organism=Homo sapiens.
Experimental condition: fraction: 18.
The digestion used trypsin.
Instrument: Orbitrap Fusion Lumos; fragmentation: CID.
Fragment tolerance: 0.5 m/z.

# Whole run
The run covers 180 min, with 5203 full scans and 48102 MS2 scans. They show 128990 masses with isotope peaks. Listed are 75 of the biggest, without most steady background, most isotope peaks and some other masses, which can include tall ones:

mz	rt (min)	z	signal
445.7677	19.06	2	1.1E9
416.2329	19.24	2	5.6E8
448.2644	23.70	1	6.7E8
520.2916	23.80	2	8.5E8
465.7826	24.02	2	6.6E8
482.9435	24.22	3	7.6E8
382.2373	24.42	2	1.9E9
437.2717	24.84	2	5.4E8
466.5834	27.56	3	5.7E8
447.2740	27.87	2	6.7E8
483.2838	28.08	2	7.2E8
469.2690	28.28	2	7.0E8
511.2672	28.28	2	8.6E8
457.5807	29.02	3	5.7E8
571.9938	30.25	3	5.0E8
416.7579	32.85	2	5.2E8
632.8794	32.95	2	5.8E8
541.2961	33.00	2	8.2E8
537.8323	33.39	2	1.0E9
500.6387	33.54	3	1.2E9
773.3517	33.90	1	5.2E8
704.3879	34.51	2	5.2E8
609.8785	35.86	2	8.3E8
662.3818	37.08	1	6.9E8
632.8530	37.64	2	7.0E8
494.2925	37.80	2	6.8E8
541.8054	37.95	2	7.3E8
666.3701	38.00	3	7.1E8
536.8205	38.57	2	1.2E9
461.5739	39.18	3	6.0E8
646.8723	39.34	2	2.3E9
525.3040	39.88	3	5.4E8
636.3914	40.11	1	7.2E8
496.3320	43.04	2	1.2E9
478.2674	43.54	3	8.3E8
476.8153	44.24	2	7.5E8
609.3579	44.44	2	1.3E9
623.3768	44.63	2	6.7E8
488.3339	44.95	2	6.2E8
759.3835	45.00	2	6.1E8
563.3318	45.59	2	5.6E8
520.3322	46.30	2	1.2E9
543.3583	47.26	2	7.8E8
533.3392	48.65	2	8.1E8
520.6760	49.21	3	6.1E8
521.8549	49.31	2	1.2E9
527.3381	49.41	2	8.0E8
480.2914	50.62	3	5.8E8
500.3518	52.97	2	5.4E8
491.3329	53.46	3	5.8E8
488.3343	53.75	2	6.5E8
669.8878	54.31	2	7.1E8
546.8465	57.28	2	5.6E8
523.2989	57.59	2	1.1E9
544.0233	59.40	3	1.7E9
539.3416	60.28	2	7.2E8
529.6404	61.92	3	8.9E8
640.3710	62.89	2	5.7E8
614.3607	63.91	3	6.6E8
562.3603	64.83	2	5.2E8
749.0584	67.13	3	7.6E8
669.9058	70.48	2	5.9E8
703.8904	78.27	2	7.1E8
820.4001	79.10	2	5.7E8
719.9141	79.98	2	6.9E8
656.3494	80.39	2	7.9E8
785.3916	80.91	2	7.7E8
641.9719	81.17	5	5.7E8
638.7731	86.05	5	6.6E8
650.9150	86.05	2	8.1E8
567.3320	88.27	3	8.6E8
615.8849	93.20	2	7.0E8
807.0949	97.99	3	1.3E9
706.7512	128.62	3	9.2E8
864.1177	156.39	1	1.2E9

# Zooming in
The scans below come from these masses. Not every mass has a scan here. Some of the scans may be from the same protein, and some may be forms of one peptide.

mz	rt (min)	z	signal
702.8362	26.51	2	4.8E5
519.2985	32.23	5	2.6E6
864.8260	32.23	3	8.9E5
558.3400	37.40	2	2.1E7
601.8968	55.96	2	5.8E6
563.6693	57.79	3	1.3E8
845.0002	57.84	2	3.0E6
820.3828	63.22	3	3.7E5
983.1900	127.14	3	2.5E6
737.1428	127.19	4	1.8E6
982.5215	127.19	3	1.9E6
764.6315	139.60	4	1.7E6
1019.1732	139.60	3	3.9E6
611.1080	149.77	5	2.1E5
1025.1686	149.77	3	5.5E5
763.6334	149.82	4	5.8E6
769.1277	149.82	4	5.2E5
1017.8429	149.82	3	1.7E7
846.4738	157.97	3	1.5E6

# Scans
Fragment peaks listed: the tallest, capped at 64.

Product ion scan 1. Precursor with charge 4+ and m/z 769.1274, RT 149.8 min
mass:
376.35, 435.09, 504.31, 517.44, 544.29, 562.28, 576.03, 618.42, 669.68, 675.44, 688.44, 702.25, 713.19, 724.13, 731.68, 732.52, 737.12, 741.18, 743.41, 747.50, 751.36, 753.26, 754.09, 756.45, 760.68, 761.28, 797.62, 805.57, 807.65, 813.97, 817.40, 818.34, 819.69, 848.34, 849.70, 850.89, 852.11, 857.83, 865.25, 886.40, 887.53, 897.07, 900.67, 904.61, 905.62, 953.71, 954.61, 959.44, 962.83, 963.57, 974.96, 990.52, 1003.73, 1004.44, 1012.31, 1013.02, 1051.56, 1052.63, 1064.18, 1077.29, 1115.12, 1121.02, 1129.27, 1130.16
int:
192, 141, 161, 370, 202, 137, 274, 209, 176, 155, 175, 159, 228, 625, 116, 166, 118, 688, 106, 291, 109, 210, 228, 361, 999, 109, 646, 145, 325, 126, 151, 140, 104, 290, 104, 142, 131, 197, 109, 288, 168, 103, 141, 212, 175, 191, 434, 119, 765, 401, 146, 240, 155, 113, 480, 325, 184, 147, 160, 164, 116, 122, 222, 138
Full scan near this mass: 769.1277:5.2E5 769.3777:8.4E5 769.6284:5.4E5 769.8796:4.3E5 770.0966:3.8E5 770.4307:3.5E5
Plausible peptides:
1. [+229.1629]-SLNWSSFVDNTFAEEFTTQNQK[+229.1629] with a sodium ion in place of a proton (+21.982 Da) (unlocalised) [90%]
Source protein: LIM domain and actin-binding protein 1 (LIMA1, Q9UHB6)
Marked peaks: 376.35: y1, 504.31: y2, 544.29: b3, 618.42: y3, 724.13: y10²⁺, 741.18: b11²⁺, 797.62: y11²⁺, 817.40: b5, 886.40: b6-H2O, 887.53: b6-H2O+i, 904.61: b6, 962.83: y14²⁺, 1012.31: y15²⁺, 1051.56: b7, 1052.63: b7+i, 1129.27: y17²⁺

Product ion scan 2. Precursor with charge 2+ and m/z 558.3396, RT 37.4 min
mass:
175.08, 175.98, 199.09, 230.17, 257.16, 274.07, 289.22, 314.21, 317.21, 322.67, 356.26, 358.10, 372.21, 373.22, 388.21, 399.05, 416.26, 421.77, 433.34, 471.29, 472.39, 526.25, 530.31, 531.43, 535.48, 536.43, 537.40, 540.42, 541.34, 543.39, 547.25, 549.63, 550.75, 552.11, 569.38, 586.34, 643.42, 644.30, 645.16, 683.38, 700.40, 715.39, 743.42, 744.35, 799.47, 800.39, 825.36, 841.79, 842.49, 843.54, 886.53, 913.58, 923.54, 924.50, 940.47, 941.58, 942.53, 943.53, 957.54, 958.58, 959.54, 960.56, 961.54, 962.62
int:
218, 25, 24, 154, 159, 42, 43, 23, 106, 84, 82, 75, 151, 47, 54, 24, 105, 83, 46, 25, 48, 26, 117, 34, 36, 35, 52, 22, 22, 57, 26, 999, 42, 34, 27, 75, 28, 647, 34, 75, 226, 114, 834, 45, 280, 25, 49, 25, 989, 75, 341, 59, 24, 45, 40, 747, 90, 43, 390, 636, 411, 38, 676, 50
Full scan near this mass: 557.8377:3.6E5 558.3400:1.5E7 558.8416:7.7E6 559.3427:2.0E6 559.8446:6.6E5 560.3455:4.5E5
Plausible peptides:
1. [+229.1629]-SVNNVVVR [99%]
Source protein: Attractin (ATRN, O75882)
Marked peaks: 175.08: y1, 257.16: y2-NH3, 274.07: y2, 289.22: a1, 317.21: b1, 356.26: y3-NH3, 373.22: y3, 388.21: a2, 416.26: b2, 472.39: y4, 530.31: b3, 531.43: b3+i, 549.63: p-H2O²⁺, 569.38: y5-NH3, 586.34: y5, 644.30: b4, 645.16: b4+i, 683.38: y6-NH3, 700.40: y6, 715.39: a5, 743.42: b5, 744.35: b5+i, 799.47: y7, 800.39: y7+i, 842.49: b6, 843.54: b6+i, 913.58: a7, 923.54: b7-H2O, 924.50: b7-NH3, 941.58: b7, 942.53: b7+i

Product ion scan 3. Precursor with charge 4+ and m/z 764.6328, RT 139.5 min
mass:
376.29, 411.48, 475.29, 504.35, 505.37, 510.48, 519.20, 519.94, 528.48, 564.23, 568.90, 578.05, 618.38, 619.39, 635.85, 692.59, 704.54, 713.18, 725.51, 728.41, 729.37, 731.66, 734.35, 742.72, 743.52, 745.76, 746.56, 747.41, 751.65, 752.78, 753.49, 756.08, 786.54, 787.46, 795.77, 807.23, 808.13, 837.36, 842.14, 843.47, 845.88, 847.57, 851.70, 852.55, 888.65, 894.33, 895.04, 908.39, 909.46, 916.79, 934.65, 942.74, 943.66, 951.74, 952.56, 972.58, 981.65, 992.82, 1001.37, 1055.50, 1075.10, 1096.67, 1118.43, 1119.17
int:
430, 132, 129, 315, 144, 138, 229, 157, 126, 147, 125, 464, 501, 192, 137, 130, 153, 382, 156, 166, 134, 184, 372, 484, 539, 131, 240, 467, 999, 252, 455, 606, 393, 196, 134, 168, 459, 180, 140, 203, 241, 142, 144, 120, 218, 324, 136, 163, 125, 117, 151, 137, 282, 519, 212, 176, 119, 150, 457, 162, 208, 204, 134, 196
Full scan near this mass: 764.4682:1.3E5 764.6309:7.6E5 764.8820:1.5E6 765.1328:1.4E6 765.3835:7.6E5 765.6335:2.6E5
Relative to scan 1, this peptide measures about 17.98 Da lighter. Recurring here: scan 1's y1, y2 and y3.
Plausible peptides:
1. [+229.1629]-SLNW[+3.9949]SSFVDNTFAEEFTTQNQK[+229.1629] [85%]
Source protein: LIM domain and actin-binding protein 1 (LIMA1, Q9UHB6)
Marked peaks: 376.29: y1, 504.35: y2, 505.37: y2+i, 618.38: y3, 619.39: y3+i, 728.41: y4-H2O, 734.35: b4, 742.72: b11²⁺, 746.56: y4, 786.54: y11²⁺, 847.57: y5, 894.33: y13²⁺, 908.39: b6, 951.74: y14²⁺, 1001.37: y15²⁺, 1055.50: b7

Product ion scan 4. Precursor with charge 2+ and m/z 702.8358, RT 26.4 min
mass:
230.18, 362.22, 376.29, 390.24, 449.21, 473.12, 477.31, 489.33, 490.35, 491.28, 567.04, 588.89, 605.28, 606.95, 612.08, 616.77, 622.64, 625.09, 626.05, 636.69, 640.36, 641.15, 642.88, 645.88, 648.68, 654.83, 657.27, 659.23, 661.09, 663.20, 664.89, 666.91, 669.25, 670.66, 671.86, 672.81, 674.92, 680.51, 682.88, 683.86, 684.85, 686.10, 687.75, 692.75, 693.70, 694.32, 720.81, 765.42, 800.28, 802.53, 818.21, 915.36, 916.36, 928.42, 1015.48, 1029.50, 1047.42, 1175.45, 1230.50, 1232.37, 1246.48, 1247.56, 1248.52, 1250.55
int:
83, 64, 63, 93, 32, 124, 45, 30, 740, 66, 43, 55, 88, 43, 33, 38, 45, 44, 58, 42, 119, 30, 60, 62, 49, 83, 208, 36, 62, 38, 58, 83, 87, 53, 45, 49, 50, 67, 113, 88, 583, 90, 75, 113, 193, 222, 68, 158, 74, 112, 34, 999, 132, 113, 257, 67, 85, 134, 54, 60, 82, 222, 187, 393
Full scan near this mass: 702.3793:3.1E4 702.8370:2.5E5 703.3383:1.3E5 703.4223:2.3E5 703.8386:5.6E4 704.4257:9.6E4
Plausible peptides:
1. [+229.1629]-C[+57.0215]SYC[+57.0215]N[+0.9840]NK[+229.1629] [99%]
Source protein: LIM domain and actin-binding protein 1 (LIMA1, Q9UHB6)
Marked peaks: 362.22: a1, 376.29: y1, 390.24: b1, 449.21: a2, 477.31: b2, 490.35: y2, 491.28: y2+i, 605.28: y3, 640.36: b3, 693.70: p-H2O²⁺, 765.42: y4, 800.28: b4, 915.36: b5, 916.36: b5+i, 928.42: y5, 1015.48: y6, 1029.50: b6

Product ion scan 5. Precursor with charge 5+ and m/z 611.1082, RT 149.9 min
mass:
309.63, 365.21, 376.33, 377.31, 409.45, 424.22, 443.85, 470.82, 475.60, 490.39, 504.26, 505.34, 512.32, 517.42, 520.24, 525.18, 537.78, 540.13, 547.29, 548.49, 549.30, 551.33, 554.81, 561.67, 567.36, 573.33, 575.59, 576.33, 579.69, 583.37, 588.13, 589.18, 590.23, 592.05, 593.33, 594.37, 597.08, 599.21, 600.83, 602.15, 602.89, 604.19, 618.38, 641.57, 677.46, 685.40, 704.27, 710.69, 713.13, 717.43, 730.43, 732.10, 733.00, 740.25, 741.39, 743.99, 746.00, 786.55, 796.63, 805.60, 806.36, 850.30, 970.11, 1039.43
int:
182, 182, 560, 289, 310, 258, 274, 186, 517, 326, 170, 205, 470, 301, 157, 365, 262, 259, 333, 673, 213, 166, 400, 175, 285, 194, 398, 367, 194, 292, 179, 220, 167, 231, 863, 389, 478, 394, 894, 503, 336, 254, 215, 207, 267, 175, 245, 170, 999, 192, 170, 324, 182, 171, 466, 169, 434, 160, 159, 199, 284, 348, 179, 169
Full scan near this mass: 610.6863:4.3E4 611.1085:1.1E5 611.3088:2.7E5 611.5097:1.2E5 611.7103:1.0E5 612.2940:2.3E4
Compared with scan 3, the neutral mass is about 4.00 Da lighter. Recurring here: scan 3's y1, y2, y3 and y11²⁺. Shifted by that mass: scan 3's b4 to 730.43.
Plausible peptides:
1. [+229.1629]-SLNWSSFVDNTFAEEFTTQNQK[+229.1629] [90%]
Source protein: LIM domain and actin-binding protein 1 (LIMA1, Q9UHB6)
Marked peaks: 376.33: y1, 424.22: y5²⁺, 504.26: y2, 548.49: y7²⁺, 618.38: y3, 677.46: y9²⁺, 730.43: b4, 732.10: b11-H2O²⁺, 786.55: y11²⁺, 805.60: b12-H2O²⁺, 850.30: b13²⁺, 970.11: b15-H2O²⁺

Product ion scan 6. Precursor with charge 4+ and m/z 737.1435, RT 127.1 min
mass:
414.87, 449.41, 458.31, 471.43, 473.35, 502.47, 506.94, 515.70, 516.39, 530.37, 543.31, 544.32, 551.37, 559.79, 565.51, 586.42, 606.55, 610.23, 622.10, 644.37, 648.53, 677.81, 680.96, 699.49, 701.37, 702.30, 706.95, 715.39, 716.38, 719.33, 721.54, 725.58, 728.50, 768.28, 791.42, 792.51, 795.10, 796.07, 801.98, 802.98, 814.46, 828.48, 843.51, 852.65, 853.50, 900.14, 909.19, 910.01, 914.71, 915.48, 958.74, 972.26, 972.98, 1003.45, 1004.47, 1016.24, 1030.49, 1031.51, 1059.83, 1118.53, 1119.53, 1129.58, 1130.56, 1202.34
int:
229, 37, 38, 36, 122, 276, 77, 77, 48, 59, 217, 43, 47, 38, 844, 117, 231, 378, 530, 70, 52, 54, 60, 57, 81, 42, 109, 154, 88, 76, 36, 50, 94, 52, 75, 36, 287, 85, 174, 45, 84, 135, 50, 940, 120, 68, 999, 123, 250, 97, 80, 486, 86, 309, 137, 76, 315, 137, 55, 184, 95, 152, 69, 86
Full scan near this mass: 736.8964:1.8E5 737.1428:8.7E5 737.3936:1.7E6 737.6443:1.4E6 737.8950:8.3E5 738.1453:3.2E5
Plausible peptides:
1. [+229.1629]-LQDELSDVIDIK[+229.1629]DPDFTPAAER [99%]
Source protein: Protein SHQ1 homolog (SHQ1, Q6PI26)
Marked peaks: 414.87: b5²⁺, 471.43: b2, 502.47: y9²⁺, 543.31: y5, 544.32: y5+i, 559.79: y10²⁺, 565.51: b8²⁺, 586.42: b3, 606.55: y14³⁺, 622.10: b9²⁺, 644.37: y6, 706.95: y17³⁺, 715.39: b4, 716.38: b4+i, 791.42: y7, 792.51: y7+i, 795.10: y12²⁺, 828.48: b5, 843.51: y13-H2O²⁺, 852.65: y13²⁺, 909.19: y14²⁺, 914.71: b12²⁺, 958.74: y15²⁺, 972.26: b13²⁺, 1003.45: y9, 1004.47: y9+i, 1016.24: y16²⁺, 1030.49: b7, 1031.51: b7+i, 1118.53: y10, 1119.53: y10+i, 1129.58: b8, 1130.56: b8+i, 1202.34: b17²⁺

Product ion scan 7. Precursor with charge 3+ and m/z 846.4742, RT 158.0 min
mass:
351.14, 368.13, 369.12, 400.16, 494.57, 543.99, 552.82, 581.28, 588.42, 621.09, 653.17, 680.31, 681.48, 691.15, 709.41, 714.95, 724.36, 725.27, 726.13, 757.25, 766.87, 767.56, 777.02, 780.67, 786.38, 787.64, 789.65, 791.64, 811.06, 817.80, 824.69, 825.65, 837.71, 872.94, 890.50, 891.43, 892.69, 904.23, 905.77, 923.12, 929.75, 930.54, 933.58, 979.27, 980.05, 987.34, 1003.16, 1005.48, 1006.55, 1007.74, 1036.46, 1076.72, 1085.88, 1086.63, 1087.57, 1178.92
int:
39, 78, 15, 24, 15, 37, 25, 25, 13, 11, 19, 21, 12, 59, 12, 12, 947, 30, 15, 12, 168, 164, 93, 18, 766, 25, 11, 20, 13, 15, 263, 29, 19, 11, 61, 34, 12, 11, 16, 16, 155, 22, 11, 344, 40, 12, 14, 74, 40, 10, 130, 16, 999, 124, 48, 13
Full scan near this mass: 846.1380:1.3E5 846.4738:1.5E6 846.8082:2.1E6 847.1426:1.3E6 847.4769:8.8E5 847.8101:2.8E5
Plausible peptides:
1. [+229.1629]-EGDLLFTVAK[+229.1629]DPIVNVWY [99%]
Source protein: Eukaryotic translation initiation factor 3 subunit I (EIF3I, Q13347)
Marked peaks: 368.13: y2, 369.12: y2+i, 552.82: b8²⁺, 581.28: y4, 680.31: y5, 766.87: y11²⁺ or b10²⁺, 824.69: b11²⁺, 890.50: y7, 891.43: y7+i, 929.75: b13²⁺, 979.27: b14²⁺, 1036.46: b15²⁺, 1085.88: b16²⁺, 1086.63: b8-H2O, 1087.57: b8-H2O+i

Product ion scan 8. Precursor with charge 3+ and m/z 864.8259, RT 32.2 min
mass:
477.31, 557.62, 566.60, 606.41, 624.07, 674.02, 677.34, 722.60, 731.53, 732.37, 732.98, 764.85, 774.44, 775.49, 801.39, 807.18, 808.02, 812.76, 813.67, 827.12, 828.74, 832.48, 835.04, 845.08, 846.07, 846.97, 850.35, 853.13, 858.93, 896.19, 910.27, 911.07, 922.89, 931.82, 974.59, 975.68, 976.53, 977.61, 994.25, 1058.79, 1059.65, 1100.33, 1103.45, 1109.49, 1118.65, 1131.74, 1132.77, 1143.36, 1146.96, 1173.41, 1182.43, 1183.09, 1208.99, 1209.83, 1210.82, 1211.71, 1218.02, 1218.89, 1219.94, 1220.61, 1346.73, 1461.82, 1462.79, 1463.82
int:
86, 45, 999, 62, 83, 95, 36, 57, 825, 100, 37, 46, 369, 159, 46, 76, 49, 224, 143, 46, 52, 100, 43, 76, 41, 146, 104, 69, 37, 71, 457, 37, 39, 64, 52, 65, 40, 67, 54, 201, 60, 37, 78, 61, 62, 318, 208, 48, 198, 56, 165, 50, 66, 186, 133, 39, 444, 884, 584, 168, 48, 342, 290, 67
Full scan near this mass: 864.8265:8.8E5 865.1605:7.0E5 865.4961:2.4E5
Plausible peptides:
1. [+229.1629]-ASSQQEK[+229.1629]EDK[+229.1629]PAETK[+229.1629] [99%]
Source protein: LIM domain and actin-binding protein 1 (LIMA1, Q9UHB6)
Marked peaks: 477.31: y2, 566.60: y6²⁺, 606.41: y3, 624.07: y7²⁺, 674.02: b8²⁺, 677.34: y4, 731.53: b5 or b9²⁺, 774.44: y5, 775.49: y5+i, 832.48: a6, 910.27: b10²⁺, 931.82: y10²⁺, 994.25: b12²⁺, 1058.79: b13²⁺, 1103.45: y13²⁺, 1131.74: y6, 1132.77: y6+i, 1146.96: y14²⁺, 1346.73: b8, 1461.82: b9, 1462.79: b9+i

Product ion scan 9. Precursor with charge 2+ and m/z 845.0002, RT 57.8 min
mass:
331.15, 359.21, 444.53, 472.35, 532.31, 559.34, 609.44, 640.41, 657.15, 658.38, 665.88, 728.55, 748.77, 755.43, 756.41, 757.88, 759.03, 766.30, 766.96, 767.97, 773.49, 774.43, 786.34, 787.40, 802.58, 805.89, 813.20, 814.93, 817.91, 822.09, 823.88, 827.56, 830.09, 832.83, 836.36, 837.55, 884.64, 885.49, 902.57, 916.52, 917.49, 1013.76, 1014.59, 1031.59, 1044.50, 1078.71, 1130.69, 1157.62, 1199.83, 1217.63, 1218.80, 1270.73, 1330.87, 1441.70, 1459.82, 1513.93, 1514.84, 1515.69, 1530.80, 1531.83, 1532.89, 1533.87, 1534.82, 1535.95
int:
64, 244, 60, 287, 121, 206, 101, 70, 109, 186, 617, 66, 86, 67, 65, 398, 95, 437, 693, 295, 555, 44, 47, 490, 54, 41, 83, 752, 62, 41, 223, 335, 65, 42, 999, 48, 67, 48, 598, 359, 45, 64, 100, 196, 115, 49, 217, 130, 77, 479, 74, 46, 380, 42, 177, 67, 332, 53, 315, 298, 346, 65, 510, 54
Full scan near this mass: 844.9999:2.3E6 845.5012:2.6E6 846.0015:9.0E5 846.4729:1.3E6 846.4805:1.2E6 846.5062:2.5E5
Plausible peptides:
1. [+229.1629]-ELSVEEQIK[+229.1629]R [99%]
Source protein: LIM domain and actin-binding protein 1 (LIMA1, Q9UHB6)
Marked peaks: 331.15: a1, 359.21: b1, 472.35: b2, 532.31: y2, 559.34: b3, 609.44: y8²⁺, 640.41: b4-H2O, 657.15: y9-H2O²⁺, 658.38: b4, 665.88: y9²⁺, 755.43: y4-H2O, 757.88: b9²⁺, 773.49: y4, 774.43: y4+i, 787.40: b5, 836.36: p-H2O²⁺, 884.64: y5-H2O, 902.57: y5, 916.52: b6, 917.49: b6+i, 1014.59: y6-NH3, 1031.59: y6, 1044.50: b7, 1130.69: y7, 1157.62: b8, 1199.83: y8-H2O, 1217.63: y8, 1218.80: y8+i, 1330.87: y9, 1514.84: b9, 1515.69: b9+i

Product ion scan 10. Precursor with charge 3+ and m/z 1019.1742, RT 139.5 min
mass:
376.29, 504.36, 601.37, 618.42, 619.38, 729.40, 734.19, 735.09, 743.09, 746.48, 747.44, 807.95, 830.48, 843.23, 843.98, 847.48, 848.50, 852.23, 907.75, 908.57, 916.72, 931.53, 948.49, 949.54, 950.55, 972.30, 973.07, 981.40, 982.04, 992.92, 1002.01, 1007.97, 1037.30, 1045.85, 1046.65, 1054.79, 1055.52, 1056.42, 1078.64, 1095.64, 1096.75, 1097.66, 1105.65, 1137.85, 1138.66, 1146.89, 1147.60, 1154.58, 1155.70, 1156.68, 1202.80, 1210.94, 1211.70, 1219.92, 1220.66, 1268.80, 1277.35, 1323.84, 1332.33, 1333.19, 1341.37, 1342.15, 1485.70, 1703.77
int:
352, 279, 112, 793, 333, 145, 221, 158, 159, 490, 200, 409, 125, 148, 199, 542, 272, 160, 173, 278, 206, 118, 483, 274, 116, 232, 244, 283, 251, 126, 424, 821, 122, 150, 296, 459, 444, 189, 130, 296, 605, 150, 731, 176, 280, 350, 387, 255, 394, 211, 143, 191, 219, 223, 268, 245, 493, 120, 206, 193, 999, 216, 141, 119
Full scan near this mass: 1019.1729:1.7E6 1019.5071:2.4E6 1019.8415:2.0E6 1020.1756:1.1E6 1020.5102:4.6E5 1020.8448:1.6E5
Same neutral mass as scan 3, at another charge and at about the same time. Recurring here: that scan's b6, b7, b11²⁺, y1, y2, y3, y4 and y5.
Plausible peptides:
1. [+229.1629]-SLNW[+3.9949]SSFVDNTFAEEFTTQNQK[+229.1629] [80%]
Source protein: LIM domain and actin-binding protein 1 (LIMA1, Q9UHB6), if the peptide is right
Marked peaks: 376.29: y1, 504.36: y2, 601.37: y3-NH3, 618.42: y3, 619.38: y3+i, 729.40: y4-NH3, 743.09: b11²⁺, 746.48: y4, 747.44: y4+i, 830.48: y5-NH3, 847.48: y5, 848.50: y5+i, 852.23: b13²⁺, 908.57: b6, 916.72: b14²⁺, 931.53: y6-NH3, 948.49: y6, 949.54: y6+i, 981.40: b15²⁺, 1054.79: b16²⁺, 1055.52: b7, 1056.42: b7+i, 1078.64: y7-NH3, 1095.64: y7, 1154.58: b8, 1155.70: b18²⁺, 1219.92: b19²⁺

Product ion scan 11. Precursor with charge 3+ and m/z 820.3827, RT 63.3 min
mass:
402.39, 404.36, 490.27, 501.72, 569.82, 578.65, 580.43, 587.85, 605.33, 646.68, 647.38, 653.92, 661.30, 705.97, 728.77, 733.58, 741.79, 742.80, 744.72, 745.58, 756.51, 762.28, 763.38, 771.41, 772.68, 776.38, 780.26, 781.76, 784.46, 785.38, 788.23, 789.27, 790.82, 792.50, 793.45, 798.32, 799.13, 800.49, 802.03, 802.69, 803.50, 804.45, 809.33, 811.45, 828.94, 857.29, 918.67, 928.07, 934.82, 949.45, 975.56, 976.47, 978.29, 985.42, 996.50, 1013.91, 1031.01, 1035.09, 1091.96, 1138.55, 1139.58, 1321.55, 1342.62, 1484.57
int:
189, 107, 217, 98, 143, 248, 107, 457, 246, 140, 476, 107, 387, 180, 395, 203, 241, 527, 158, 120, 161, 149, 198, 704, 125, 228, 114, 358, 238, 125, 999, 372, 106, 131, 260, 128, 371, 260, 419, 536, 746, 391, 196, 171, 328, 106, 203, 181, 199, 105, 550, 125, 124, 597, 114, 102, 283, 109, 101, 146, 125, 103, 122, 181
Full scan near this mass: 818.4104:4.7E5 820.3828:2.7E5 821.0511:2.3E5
Plausible peptides:
1. [+229.1629]-HC[+57.0215]ETC[+57.0215]ISGFYGDPTN[+0.9840]GGK[+229.1629] [98%]
Source protein: Attractin (ATRN, O75882)
Marked peaks: 402.39: y6²⁺, 490.27: y3, 569.82: y9²⁺, 587.85: b8²⁺, 605.33: y4, 661.30: b9²⁺, 742.80: b10²⁺, 771.41: b11²⁺, 803.50: y6, 804.45: y6+i, 828.94: b12²⁺, 918.67: y7, 928.07: b14²⁺, 975.56: y8, 976.47: y8+i, 985.42: b15²⁺, 1013.91: b16²⁺, 1138.55: y9, 1139.58: y9+i, 1321.55: b9, 1342.62: y11, 1484.57: b10

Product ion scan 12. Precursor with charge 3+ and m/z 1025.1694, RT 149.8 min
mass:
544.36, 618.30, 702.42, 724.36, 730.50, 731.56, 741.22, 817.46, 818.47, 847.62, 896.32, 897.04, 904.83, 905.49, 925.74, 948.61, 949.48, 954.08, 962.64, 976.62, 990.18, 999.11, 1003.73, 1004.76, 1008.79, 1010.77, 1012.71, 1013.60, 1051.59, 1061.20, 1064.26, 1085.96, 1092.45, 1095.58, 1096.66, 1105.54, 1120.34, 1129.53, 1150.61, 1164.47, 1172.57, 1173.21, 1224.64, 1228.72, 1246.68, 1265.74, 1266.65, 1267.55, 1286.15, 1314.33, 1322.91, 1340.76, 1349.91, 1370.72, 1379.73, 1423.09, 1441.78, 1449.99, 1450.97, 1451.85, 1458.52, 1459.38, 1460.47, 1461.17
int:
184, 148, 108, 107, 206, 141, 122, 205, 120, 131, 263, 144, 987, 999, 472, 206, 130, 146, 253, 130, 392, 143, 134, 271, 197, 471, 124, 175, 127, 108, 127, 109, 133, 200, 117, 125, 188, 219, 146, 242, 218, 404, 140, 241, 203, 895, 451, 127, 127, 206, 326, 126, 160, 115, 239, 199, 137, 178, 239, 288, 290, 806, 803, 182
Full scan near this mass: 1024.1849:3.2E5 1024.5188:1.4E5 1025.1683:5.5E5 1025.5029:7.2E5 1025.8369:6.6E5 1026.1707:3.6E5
Same neutral mass as scan 1, at another charge and at about the same time. A modification may sit on another residue here, which would move the fragments between the two sites. Recurring here: scan 1's b3, b5, b7, b11²⁺ and y14²⁺.
Plausible peptides:
1. [+229.1629]-SLNWSSFVDNTFAEEFTTQNQK[+229.1629] + a sodium ion in place of a proton (+21.982 Da) (site open) [90%]
Source protein: LIM domain and actin-binding protein 1 (LIMA1, Q9UHB6)
Marked peaks: 544.36: b3, 730.50: b4, 741.22: b11²⁺, 817.46: b5, 818.47: b5+i, 847.62: y5, 904.83: y13²⁺, 948.61: y6, 949.48: y6+i, 962.64: y14²⁺, 990.18: b15²⁺, 1051.59: b7, 1095.58: y7, 1096.66: y7+i, 1150.61: b8, 1172.57: y18²⁺, 1228.72: b19²⁺ or y8-H2O, 1246.68: y8, 1265.74: b9 or y19²⁺, 1322.91: y20²⁺, 1340.76: b21-H2O²⁺, 1349.91: b21²⁺, 1379.73: b10

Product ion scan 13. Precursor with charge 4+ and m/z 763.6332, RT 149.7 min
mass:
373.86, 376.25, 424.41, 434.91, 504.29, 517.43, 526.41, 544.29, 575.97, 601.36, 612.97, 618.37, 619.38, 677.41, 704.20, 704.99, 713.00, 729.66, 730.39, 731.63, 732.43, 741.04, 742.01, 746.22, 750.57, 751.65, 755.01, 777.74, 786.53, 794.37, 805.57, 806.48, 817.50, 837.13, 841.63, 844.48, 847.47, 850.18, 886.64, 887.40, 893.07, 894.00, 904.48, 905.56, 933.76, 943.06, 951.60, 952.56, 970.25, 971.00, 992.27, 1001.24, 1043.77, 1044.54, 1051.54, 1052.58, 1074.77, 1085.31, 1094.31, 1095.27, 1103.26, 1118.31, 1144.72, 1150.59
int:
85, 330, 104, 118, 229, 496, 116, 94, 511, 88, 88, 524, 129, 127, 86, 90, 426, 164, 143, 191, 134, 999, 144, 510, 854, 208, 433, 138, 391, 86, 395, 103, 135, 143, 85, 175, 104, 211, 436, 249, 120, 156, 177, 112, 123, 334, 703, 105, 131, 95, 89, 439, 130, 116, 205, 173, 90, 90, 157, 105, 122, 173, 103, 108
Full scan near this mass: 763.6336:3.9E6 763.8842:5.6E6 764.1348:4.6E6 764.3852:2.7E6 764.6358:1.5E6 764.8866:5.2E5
The same neutral mass as scan 5, at another charge and at about the same time. Shared peaks include that scan's b4, b13²⁺, y1, y2, y3, y5²⁺, y9²⁺ and y11²⁺.
Plausible peptides:
1. [+229.1629]-SLNWSSFVDNTFAEEFTTQNQK[+229.1629] [99%]
Source protein: LIM domain and actin-binding protein 1 (LIMA1, Q9UHB6)
Marked peaks: 373.86: y4²⁺, 376.25: y1, 424.41: y5²⁺, 504.29: y2, 544.29: b3, 575.97: b8²⁺, 601.36: y3-NH3, 612.97: y8²⁺, 618.37: y3, 619.38: y3+i, 677.41: y9²⁺, 713.00: y10²⁺, 730.39: b4, 741.04: b11²⁺, 786.53: y11²⁺, 805.57: b12-H2O²⁺, 817.50: b5, 837.13: y12²⁺, 847.47: y5, 850.18: b13²⁺, 894.00: y13²⁺, 904.48: b6, 905.56: b6+i, 951.60: y14²⁺, 1001.24: y15²⁺, 1051.54: b7, 1074.77: y16²⁺, 1103.26: b17²⁺, 1118.31: y17²⁺, 1150.59: b8

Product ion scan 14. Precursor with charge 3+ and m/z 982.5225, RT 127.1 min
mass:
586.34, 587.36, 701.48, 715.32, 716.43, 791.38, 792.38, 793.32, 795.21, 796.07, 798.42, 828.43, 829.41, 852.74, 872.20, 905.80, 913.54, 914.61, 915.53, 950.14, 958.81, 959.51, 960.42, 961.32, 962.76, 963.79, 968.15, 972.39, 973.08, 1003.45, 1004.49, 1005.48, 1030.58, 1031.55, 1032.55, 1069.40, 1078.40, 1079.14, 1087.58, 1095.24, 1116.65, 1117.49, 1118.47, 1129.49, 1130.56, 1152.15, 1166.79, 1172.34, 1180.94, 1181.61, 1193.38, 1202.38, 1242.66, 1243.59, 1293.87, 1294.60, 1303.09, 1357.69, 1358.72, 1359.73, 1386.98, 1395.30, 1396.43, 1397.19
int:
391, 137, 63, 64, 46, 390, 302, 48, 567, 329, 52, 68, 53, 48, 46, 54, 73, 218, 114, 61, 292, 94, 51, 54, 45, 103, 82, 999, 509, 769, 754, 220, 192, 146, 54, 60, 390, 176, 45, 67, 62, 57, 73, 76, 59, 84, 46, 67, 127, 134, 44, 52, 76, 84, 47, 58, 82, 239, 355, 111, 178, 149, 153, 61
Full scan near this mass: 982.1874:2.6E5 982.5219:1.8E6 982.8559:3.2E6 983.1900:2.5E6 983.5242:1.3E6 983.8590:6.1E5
The same neutral mass as scan 6, at another charge and at about the same time. The peaks in common include that scan's b8, b12²⁺, b13²⁺, y7, y9, y10, y12²⁺ and y15²⁺.
Plausible peptides:
1. [+229.1629]-LQDELSDVIDIK[+229.1629]DPDFTPAAER [99%]
Source protein: Protein SHQ1 homolog (SHQ1, Q6PI26)
Marked peaks: 586.34: b3, 587.36: b3+i, 715.32: b4, 791.38: y7, 795.21: y12²⁺, 828.43: b5, 914.61: b12²⁺, 958.81: y15²⁺, 972.39: b13²⁺, 1003.45: y9, 1030.58: b7, 1031.55: b7+i, 1078.40: b15²⁺, 1118.47: y10, 1129.49: b8, 1130.56: b8+i, 1180.94: y19²⁺, 1242.66: b9, 1357.69: b10

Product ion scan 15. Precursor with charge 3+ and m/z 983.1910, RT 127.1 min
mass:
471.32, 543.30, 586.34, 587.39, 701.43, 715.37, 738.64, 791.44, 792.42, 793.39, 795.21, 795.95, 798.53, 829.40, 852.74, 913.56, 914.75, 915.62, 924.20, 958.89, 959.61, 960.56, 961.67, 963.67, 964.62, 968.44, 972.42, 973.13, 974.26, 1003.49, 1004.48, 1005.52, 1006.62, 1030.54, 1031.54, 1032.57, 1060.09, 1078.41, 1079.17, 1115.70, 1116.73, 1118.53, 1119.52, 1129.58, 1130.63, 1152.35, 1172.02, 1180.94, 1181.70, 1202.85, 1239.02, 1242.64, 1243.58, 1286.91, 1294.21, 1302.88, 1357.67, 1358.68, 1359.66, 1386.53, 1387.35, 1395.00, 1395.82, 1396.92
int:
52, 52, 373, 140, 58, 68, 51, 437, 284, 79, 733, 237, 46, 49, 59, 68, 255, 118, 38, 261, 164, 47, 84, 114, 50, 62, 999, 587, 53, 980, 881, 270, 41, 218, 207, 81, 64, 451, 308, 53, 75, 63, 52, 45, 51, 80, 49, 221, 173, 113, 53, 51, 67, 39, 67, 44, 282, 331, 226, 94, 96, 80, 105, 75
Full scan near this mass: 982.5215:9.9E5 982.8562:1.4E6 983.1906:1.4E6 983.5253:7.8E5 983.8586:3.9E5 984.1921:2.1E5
Plausible peptides:
1. [+229.1629]-LQDELSDVIDIK[+229.1629]DPDFTPAAER via the M+2 peak [99%]
Source protein: Protein SHQ1 homolog (SHQ1, Q6PI26)
Marked peaks: 471.32: b2, 543.30: y5, 586.34: b3, 587.39: b3+i, 715.37: b4, 791.44: y7, 792.42: y7+i, 795.21: y12²⁺, 914.75: b12²⁺, 958.89: y15²⁺, 972.42: b13²⁺, 1003.49: y9, 1030.54: b7, 1078.41: b15²⁺, 1118.53: y10, 1119.52: y10+i, 1129.58: b8, 1180.94: y19²⁺, 1242.64: b9, 1357.67: b10, 1386.53: b21²⁺

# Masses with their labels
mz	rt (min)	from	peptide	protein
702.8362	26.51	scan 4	[+229.1629]-C[+57.0215]SYC[+57.0215]N[+0.9840]NK[+229.1629]	LIMA1
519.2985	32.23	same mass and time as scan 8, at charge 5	[+229.1629]-ASSQQEK[+229.1629]EDK[+229.1629]PAETK[+229.1629]	LIMA1
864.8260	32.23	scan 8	[+229.1629]-ASSQQEK[+229.1629]EDK[+229.1629]PAETK[+229.1629]	LIMA1
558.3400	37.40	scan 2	[+229.1629]-SVNNVVVR	ATRN
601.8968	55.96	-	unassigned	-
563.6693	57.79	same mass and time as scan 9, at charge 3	[+229.1629]-ELSVEEQIK[+229.1629]R	LIMA1
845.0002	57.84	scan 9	[+229.1629]-ELSVEEQIK[+229.1629]R	LIMA1
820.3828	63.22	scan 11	[+229.1629]-HC[+57.0215]ETC[+57.0215]ISGFYGDPTN[+0.9840]GGK[+229.1629]	ATRN
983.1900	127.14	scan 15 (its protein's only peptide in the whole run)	[+229.1629]-LQDELSDVIDIK[+229.1629]DPDFTPAAER via the M+2 peak	SHQ1 (rests on one peptide)
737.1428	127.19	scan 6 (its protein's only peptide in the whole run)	[+229.1629]-LQDELSDVIDIK[+229.1629]DPDFTPAAER	SHQ1 (rests on one peptide)
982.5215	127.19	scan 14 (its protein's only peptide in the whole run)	[+229.1629]-LQDELSDVIDIK[+229.1629]DPDFTPAAER	SHQ1 (rests on one peptide)
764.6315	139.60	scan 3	[+229.1629]-SLNW[+3.9949]SSFVDNTFAEEFTTQNQK[+229.1629]	LIMA1
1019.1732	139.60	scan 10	[+229.1629]-SLNW[+3.9949]SSFVDNTFAEEFTTQNQK[+229.1629] (uncertain)	LIMA1, if the peptide is right
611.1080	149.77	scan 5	[+229.1629]-SLNWSSFVDNTFAEEFTTQNQK[+229.1629]	LIMA1
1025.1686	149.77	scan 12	[+229.1629]-SLNWSSFVDNTFAEEFTTQNQK[+229.1629] plus a sodium ion in place of a proton (+21.982 Da), site not determined	LIMA1
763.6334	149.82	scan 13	[+229.1629]-SLNWSSFVDNTFAEEFTTQNQK[+229.1629]	LIMA1
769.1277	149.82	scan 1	[+229.1629]-SLNWSSFVDNTFAEEFTTQNQK[+229.1629] plus a sodium ion in place of a proton (+21.982 Da), site not determined	LIMA1
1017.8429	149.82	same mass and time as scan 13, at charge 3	[+229.1629]-SLNWSSFVDNTFAEEFTTQNQK[+229.1629]	LIMA1
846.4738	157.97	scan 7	[+229.1629]-EGDLLFTVAK[+229.1629]DPIVNVWY	EIF3I

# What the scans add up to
- Scans 1, 3, 4, 5, 8, 9, 12 and 13: 4 peptides of LIM domain and actin-binding protein 1 (LIMA1, Q9UHB6). These scans cover residues 417-423, 512-526, 704-725 and 739-748 of its 759 residues. Scan 10 may belong here too.
- Scans 2 and 11: 2 peptides of Attractin (ATRN, O75882). These scans cover residues 385-392 and 1088-1105 of its 1429 residues.